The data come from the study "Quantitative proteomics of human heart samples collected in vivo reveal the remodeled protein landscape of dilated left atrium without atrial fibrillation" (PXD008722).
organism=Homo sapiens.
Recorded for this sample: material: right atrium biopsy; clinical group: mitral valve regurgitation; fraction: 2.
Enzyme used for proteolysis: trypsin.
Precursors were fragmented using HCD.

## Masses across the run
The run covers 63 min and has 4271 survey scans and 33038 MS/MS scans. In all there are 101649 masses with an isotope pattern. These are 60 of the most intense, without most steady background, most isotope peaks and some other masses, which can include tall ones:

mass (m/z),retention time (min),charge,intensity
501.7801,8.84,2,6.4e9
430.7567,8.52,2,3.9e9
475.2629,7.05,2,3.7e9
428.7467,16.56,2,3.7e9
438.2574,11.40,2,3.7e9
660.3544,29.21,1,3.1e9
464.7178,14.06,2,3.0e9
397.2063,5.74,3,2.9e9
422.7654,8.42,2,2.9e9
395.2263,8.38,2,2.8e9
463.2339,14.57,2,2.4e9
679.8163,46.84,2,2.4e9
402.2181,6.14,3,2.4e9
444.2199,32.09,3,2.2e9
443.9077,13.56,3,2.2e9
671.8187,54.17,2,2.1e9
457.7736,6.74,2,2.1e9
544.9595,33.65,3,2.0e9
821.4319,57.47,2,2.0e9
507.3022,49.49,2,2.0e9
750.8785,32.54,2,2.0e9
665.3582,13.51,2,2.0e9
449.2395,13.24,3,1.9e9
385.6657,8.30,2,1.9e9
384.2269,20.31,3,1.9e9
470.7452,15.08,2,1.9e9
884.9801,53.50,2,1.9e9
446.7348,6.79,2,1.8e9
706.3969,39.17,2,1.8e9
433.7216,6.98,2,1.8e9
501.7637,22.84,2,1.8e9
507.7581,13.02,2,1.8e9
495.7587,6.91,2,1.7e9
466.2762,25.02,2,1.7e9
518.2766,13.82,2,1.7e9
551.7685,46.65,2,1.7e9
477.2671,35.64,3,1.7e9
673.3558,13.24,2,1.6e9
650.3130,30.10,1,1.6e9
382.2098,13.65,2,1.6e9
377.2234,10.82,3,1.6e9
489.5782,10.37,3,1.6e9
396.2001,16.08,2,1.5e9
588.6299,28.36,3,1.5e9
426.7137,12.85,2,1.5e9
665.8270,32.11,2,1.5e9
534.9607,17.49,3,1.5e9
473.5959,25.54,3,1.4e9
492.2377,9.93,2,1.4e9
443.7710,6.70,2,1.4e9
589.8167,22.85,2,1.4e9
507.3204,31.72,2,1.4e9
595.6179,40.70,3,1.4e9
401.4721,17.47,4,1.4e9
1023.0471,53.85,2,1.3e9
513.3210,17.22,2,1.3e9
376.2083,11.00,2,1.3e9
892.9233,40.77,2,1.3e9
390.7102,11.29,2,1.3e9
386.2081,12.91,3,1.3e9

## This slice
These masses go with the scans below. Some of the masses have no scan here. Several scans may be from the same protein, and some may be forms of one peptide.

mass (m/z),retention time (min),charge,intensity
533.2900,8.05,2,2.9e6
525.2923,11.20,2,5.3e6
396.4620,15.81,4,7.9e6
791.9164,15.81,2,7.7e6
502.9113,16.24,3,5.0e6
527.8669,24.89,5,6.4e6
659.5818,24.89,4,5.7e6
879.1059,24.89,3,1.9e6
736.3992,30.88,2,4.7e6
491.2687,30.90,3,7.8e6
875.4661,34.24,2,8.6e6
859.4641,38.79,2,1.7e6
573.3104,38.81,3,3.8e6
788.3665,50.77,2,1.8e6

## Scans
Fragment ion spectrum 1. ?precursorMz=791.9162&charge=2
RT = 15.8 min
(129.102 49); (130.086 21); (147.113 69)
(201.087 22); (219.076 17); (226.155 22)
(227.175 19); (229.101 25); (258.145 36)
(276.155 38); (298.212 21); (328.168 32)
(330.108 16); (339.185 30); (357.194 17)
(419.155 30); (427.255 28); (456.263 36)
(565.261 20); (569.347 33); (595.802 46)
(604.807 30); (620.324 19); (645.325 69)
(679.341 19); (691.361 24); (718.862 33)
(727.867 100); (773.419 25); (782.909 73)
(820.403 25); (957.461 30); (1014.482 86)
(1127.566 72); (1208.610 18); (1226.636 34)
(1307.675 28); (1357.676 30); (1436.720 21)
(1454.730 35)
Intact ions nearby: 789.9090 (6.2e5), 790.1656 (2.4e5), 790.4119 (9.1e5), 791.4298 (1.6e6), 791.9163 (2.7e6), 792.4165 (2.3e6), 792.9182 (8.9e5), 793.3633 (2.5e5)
Ranked matches:
1. KPMVLGHEASGTVEK (0.99)
Peaks accounted for:
- 129.102: y1-18
- 130.086: y1-17
- 147.113: y1
- 201.087: internal EA
- 226.155: b2
- 229.101: internal PM
- 258.145: y2-18
- 276.155: y2
- 328.168: internal PMV
- 339.185: b3-18
- 357.194: b3
- 456.263: b4
- 569.347: b5
- 595.802: b12-18^2
- 604.807: b12^2
- 620.324: y6
- 679.341: y13^2
- 691.361: y7
- 718.862: b14^2
- 727.867: y14^2
- 782.909: parent-18^2
- 820.403: y8
- 957.461: y9
- 1014.482: y10
- 1127.566: y11
- 1208.610: b12
- 1226.636: y12
- 1307.675: b13
- 1357.676: y13
- 1436.720: b14
- 1454.730: y14

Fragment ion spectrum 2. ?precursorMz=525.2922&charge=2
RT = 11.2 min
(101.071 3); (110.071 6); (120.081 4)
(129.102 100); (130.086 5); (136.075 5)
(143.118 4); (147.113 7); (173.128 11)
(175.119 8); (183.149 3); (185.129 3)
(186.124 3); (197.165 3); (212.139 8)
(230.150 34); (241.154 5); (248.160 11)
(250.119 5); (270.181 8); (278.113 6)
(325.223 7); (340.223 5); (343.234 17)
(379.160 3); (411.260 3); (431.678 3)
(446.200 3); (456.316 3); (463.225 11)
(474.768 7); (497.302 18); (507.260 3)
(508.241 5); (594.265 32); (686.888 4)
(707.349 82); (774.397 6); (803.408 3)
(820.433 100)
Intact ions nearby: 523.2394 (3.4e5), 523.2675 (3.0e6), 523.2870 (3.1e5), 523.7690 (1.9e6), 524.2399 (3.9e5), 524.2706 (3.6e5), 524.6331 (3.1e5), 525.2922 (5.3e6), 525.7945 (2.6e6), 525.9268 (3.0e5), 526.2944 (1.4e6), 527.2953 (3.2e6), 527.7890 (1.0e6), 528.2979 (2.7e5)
Ranked matches:
1. TKILMNSSR (0.99)
Peaks accounted for:
- 175.119: y1
- 212.139: b2-18
- 230.150: b2
- 325.223: b3-18
- 343.234: b3
- 446.200: y4-17
- 456.316: b4
- 463.225: y4
- 474.768: y8^2
- 594.265: y5
- 707.349: y6
- 803.408: y7-17
- 820.433: y7

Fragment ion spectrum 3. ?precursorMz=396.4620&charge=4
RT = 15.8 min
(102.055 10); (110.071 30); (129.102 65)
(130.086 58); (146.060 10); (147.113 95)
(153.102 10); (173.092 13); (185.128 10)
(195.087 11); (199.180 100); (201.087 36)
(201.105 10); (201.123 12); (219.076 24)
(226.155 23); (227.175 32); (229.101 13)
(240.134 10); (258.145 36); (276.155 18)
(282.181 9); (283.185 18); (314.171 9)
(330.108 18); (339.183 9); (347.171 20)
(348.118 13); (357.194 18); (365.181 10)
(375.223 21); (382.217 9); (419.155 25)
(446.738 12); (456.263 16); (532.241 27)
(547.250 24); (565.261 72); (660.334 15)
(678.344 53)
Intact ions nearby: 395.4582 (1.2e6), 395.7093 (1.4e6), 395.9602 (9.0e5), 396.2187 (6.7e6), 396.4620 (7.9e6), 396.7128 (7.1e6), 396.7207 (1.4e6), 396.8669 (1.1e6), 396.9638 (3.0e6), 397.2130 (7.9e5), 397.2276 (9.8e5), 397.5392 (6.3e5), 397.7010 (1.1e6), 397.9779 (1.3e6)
The same neutral mass as scan 1, at another charge and at about the same time. Recurring here: scan 1's b2, b3, b4, y1 and y2.
Ranked matches:
1. KPMVLGHEASGTVEK (0.99)
Peaks accounted for:
- 102.055: Imm-E
- 110.071: Imm-H
- 129.102: y1-18
- 130.086: y1-17
- 147.113: y1
- 226.155: b2
- 258.145: y2-18
- 276.155: y2
- 339.183: b3-18
- 357.194: b3
- 375.223: y3
- 382.217: b7^2
- 446.738: b8^2
- 456.263: b4

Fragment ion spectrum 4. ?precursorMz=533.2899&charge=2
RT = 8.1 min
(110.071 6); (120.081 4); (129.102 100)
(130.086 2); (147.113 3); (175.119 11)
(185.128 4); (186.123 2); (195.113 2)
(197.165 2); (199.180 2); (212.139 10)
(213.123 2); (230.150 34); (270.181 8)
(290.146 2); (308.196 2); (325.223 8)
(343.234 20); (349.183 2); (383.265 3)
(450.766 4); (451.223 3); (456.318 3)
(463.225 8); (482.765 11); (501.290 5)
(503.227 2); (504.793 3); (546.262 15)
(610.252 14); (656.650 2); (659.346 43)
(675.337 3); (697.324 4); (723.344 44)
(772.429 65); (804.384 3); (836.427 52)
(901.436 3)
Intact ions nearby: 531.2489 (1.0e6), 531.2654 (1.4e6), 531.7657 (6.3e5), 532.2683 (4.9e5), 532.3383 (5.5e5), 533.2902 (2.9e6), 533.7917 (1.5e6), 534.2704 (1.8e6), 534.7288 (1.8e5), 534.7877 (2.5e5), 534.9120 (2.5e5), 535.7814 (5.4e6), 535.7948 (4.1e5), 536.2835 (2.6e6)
Against scan 2, the neutral mass is about 16.00 Da heavier. Shared peaks include that scan's b2, b3, b4, y1 and y4. Shifted by that mass, divided by the ion's charge: that scan's y6 to 723.344, y7 to 836.427, y8^2 to 482.765.
Ranked matches:
1. TKILM(+15.99)NSSR (0.99)
Peaks accounted for:
- 175.119: y1
- 212.139: b2-18
- 213.123: b2-17
- 230.150: b2
- 325.223: b3-18
- 343.234: b3
- 349.183: y3
- 450.766: y8-64^2
- 456.318: b4
- 463.225: y4
- 482.765: y8^2
- 501.290: parent-64^2
- 546.262: y5-64
- 659.346: y6-64
- 723.344: y6
- 772.429: y7-64
- 836.427: y7

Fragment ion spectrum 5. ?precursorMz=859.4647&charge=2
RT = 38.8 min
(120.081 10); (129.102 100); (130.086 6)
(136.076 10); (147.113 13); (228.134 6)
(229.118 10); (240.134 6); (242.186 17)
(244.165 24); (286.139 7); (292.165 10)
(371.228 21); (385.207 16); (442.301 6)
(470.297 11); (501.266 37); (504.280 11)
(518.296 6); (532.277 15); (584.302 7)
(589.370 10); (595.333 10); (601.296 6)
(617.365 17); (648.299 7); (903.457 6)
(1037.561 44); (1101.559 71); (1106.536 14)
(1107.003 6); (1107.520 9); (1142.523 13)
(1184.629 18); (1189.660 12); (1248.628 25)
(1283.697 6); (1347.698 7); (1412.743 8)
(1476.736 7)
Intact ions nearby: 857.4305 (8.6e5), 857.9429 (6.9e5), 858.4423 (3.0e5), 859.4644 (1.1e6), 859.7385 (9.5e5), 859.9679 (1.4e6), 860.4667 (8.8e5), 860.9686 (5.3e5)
Ranked matches:
1. LKEVFPTAALM(+15.99)PGAEK (0.99)
Peaks accounted for:
- 120.081: Imm-F
- 129.102: y1-18
- 130.086: y1-17
- 147.113: y1
- 242.186: b2
- 371.228: b3
- 442.301: a4
- 470.297: b4
- 501.266: y5
- 504.280: internal KEVF
- 584.302: y6-64
- 589.370: a5
- 601.296: internal PTAALM(+15.99)
- 617.365: b5
- 648.299: y6
- 903.457: y9
- 1037.561: y11-64
- 1101.559: y11
- 1184.629: y12-64
- 1248.628: y12
- 1283.697: y13-64
- 1347.698: y13
- 1412.743: y14-64
- 1476.736: y14

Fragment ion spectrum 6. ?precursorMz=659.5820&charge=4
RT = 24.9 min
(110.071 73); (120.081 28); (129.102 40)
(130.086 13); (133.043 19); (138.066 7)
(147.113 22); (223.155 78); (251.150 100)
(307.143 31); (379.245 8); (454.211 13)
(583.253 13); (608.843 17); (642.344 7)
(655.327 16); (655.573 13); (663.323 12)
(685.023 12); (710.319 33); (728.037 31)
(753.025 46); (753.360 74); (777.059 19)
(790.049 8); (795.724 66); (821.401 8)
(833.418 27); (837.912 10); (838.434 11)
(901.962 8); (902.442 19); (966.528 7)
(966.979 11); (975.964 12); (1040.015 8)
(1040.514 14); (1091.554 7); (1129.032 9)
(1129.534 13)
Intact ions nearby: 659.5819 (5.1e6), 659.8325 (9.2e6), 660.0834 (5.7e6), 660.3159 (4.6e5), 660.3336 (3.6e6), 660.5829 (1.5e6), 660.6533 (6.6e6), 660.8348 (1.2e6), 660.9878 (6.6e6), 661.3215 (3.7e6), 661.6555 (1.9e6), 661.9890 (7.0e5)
Ranked matches:
1. HLKPGDRVAIEPGAPRENDEFC(+57.02)K (0.90)
Peaks accounted for:
- 110.071: Imm-H
- 120.081: Imm-F
- 129.102: y1-18
- 130.086: y1-17
- 133.043: Imm-C(cam)
- 147.113: y1
- 223.155: a2
- 251.150: b2
- 307.143: y2
- 379.245: b3
- 454.211: y3
- 583.253: y4
- 608.843: b11^2
- 655.327: parent-17^4
- 655.573: parent-17^4 13C
- 663.323: y17^3
- 685.023: b19^3
- 710.319: y12^2
- 728.037: b20^3
- 753.025: y20^3
- 753.360: y20^3 13C
- 777.059: b21^3
- 795.724: y21^3
- 833.418: y22^3
- 1091.554: b20^2
- 1129.032: y20^2
- 1129.534: y20^2 13C

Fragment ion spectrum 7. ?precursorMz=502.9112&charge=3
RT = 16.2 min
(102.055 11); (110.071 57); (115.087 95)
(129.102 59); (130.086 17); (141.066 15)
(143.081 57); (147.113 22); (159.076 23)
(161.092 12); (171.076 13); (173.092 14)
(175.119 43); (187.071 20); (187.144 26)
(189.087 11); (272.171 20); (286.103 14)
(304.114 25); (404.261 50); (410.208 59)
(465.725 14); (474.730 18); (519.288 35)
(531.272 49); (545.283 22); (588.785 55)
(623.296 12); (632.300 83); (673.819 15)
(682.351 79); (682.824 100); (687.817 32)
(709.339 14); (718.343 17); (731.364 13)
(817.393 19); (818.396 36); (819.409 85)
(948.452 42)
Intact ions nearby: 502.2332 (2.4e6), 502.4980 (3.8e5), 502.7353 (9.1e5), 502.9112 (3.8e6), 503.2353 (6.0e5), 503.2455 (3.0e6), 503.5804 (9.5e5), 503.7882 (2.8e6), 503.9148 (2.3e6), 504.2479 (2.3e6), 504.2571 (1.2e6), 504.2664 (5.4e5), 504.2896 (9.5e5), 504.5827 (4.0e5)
Ranked matches:
1. AATSDLEHYDKTR (0.99)
Peaks accounted for:
- 102.055: Imm-E
- 110.071: Imm-H
- 115.087: a2
- 143.081: b2
- 161.092: internal TS-28
- 171.076: internal TS-18
- 173.092: internal AT
- 175.119: y1
- 189.087: internal TS
- 286.103: internal TSD-18
- 304.114: internal TSD
- 404.261: y3
- 410.208: y6^2
- 465.725: y7-18^2
- 474.730: y7^2
- 519.288: y4
- 531.272: y8^2
- 588.785: y9^2
- 623.296: y10-18^2
- 632.300: y10^2
- 673.819: y11-18^2
- 682.351: y5
- 682.824: y11^2
- 709.339: y12-18^2
- 718.343: y12^2
- 819.409: y6
- 948.452: y7

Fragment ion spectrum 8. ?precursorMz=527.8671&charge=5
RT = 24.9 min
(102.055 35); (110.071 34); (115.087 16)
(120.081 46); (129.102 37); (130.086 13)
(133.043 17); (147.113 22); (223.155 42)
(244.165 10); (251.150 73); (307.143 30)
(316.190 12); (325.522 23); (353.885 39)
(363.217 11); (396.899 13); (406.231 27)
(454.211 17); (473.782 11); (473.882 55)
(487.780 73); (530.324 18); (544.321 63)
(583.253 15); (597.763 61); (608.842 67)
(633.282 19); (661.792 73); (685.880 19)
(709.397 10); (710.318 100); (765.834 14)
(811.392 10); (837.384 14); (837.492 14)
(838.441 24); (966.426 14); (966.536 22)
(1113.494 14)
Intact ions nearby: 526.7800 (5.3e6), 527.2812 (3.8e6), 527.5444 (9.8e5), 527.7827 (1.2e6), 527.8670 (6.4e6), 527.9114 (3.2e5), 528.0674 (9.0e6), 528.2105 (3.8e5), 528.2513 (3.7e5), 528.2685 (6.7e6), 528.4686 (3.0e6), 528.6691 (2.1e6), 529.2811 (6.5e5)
The same neutral mass as scan 6, at another charge and at about the same time. The peaks in common include that scan's b2, b11^2, y1, y2, y3, y4 and y12^2.
Ranked matches:
1. HLKPGDRVAIEPGAPRENDEFC(+57.02)K (0.99)
Peaks accounted for:
- 102.055: Imm-E
- 110.071: Imm-H
- 120.081: Imm-F
- 129.102: y1-18
- 130.086: y1-17
- 133.043: Imm-C(cam)
- 147.113: y1
- 223.155: a2
- 251.150: b2
- 307.143: y2
- 325.522: b9^3
- 363.217: b10^3
- 406.231: b11^3
- 454.211: y3
- 473.882: y12^3
- 487.780: b9^2
- 544.321: b10^2
- 583.253: y4
- 597.763: y9^2
- 608.842: b11^2
- 633.282: y10^2
- 661.792: y11^2
- 685.880: b13^2
- 710.318: y12^2
- 765.834: y13-18^2

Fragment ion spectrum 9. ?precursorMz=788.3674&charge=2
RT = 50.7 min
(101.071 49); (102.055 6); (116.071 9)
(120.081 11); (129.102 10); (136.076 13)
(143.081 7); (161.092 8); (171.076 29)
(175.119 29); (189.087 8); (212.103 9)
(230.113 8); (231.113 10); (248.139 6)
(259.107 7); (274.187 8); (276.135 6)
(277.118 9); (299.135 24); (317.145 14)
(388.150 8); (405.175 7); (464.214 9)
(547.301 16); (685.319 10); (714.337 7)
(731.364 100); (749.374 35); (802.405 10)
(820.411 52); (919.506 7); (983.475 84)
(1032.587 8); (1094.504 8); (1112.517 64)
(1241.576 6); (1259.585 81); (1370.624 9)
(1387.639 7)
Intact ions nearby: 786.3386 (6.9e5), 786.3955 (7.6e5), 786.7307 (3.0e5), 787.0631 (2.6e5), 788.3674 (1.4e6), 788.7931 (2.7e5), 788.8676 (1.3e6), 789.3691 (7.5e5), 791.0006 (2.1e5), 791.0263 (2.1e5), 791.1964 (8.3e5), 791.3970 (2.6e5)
Ranked matches:
1. STQFEYAW(+15.99)C(+57.02)LVR (0.90)
Peaks accounted for:
- 101.071: Imm-Q
- 102.055: Imm-E
- 120.081: Imm-F
- 136.076: Imm-Y
- 161.092: a2
- 171.076: b2-18
- 175.119: y1
- 189.087: b2
- 212.103: internal TQ-18
- 230.113: internal TQ
- 248.139: internal QF-28
- 259.107: internal FE-18
- 274.187: y2
- 276.135: internal QF
- 277.118: internal FE
- 299.135: b3-18
- 317.145: b3
- 405.175: internal QFE
- 464.214: b4
- 547.301: y4
- 685.319: y10-18^2
- 749.374: y5
- 820.411: y6
- 983.475: y7
- 1094.504: y8-18
- 1112.517: y8
- 1241.576: y9-18
- 1259.585: y9
- 1370.624: y10-17
- 1387.639: y10

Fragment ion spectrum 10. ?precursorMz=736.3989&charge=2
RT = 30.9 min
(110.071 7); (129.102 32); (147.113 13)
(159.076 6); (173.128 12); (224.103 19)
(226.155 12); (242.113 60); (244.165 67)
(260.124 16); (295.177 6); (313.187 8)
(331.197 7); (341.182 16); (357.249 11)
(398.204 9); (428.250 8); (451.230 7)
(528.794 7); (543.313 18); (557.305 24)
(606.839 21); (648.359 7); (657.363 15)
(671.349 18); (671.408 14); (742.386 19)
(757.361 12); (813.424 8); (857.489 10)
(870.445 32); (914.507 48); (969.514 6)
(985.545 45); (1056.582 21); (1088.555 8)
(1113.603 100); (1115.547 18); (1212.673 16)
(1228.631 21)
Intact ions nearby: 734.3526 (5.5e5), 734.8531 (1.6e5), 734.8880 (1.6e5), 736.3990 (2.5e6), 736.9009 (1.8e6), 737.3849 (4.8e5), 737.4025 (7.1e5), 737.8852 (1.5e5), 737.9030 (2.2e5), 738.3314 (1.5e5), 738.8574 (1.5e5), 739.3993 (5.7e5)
Ranked matches:
1. ASTVGAAGWKGELPK (0.99)
Peaks accounted for:
- 129.102: y1-18
- 147.113: y1
- 159.076: b2
- 226.155: y2-18
- 242.113: b3-18
- 244.165: y2
- 260.124: b3
- 341.182: b4-18
- 357.249: y3
- 398.204: b5-18
- 428.250: internal KGEL
- 528.794: y10^2
- 543.313: y5
- 557.305: y11^2
- 606.839: y12^2
- 648.359: y13-18^2
- 657.363: y13^2
- 671.408: y6
- 857.489: y7
- 914.507: y8
- 985.545: y9
- 1056.582: y10
- 1113.603: y11
- 1115.547: b12
- 1212.673: y12
- 1228.631: b13

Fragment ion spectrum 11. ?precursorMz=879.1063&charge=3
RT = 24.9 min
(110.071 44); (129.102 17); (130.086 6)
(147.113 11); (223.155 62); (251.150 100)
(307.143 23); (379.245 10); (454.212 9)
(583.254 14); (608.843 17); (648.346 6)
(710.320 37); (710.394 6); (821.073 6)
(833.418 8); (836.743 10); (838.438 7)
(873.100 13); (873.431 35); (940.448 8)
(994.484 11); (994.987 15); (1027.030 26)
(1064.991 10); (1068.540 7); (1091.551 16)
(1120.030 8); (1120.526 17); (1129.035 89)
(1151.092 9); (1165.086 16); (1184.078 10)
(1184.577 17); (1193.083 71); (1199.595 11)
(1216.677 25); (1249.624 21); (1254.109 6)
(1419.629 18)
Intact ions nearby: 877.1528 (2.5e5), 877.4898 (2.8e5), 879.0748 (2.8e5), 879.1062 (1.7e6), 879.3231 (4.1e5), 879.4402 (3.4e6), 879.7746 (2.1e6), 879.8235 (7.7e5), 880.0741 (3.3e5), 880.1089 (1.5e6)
The same neutral mass as scan 6, in a different charge state and at about the same time. Shared peaks include scan 6's b20^2, y1, y2, y3, y4, y12^2, y20^2 and y22^3.
Ranked matches:
1. HLKPGDRVAIEPGAPRENDEFC(+57.02)K (0.90)
Peaks accounted for:
- 110.071: Imm-H
- 129.102: y1-18
- 130.086: y1-17
- 147.113: y1
- 223.155: a2
- 251.150: b2
- 307.143: y2
- 379.245: b3
- 454.212: y3
- 583.254: y4
- 608.843: b11^2
- 648.346: b6
- 710.320: y12^2
- 833.418: y22^3
- 873.100: parent-18^3
- 873.431: parent-17^3
- 994.484: y17^2
- 994.987: y17^2 13C
- 1027.030: b19^2
- 1091.551: b20^2
- 1120.030: y20-18^2
- 1120.526: y20-17^2
- 1129.035: y20^2
- 1165.086: b21^2
- 1184.078: y21-18^2
- 1184.577: y21-17^2
- 1193.083: y21^2
- 1216.677: b11
- 1249.624: y22^2
- 1419.629: y12

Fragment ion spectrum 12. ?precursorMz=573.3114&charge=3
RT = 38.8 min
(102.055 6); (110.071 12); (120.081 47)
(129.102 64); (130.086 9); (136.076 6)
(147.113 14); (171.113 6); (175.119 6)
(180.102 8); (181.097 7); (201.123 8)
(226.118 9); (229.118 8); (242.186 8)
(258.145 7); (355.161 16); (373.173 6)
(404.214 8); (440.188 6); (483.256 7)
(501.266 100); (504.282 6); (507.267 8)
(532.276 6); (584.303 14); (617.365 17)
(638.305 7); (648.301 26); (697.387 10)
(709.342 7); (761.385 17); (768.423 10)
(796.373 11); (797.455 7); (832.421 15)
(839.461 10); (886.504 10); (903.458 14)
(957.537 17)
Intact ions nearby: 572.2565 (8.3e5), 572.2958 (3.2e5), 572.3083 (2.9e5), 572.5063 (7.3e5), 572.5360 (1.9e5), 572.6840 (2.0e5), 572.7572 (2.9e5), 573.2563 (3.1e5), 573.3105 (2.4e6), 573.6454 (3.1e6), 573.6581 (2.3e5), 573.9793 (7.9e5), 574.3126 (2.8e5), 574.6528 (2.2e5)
The same neutral mass as scan 5, in a different charge state and at about the same time. Shared peaks include scan 5's b2, b5, y1, y5, y6 and y9.
Ranked matches:
1. LKEVFPTAALM(+15.99)PGAEK (0.99)
Peaks accounted for:
- 102.055: Imm-E
- 120.081: Imm-F
- 129.102: y1-18
- 130.086: y1-17
- 147.113: y1
- 201.123: internal EV-28
- 226.118: internal PGA
- 229.118: internal EV
- 242.186: b2
- 258.145: y2-18
- 355.161: internal PGAE
- 404.214: y4
- 483.256: y5-18
- 501.266: y5
- 504.282: internal KEVF
- 584.303: y6-64
- 617.365: b5
- 648.301: y6
- 697.387: b6-17
- 761.385: y7
- 768.423: y8-64
- 797.455: b7-18
- 832.421: y8
- 839.461: y9-64
- 886.504: b8
- 903.458: y9
- 957.537: b9

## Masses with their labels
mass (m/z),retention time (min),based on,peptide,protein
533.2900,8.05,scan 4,TKILM(+15.99)NSSR,GFM1
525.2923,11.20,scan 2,TKILMNSSR,GFM1
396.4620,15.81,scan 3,KPMVLGHEASGTVEK,SORD
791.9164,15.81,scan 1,KPMVLGHEASGTVEK,SORD
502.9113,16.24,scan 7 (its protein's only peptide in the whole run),AATSDLEHYDKTR,NUCB2 (rests on one peptide)
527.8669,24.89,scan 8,HLKPGDRVAIEPGAPRENDEFC(+57.02)K,SORD
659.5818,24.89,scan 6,HLKPGDRVAIEPGAPRENDEFC(+57.02)K,SORD
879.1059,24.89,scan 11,HLKPGDRVAIEPGAPRENDEFC(+57.02)K,SORD
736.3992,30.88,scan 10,ASTVGAAGWKGELPK,DUT
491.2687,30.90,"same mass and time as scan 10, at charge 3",ASTVGAAGWKGELPK,DUT
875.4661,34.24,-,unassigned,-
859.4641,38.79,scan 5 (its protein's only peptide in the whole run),LKEVFPTAALM(+15.99)PGAEK,PUDP (rests on one peptide)
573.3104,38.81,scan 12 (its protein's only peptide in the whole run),LKEVFPTAALM(+15.99)PGAEK,PUDP (rests on one peptide)
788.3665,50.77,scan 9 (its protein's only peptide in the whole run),STQFEYAW(+15.99)C(+57.02)LVR,FIS1 (rests on one peptide)

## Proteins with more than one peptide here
- Scans 1, 3, 6, 8 and 11: 2 peptides of Sorbitol dehydrogenase (SORD, Q00796). These scans cover residues 64-78 and 85-107 of its 357 residues.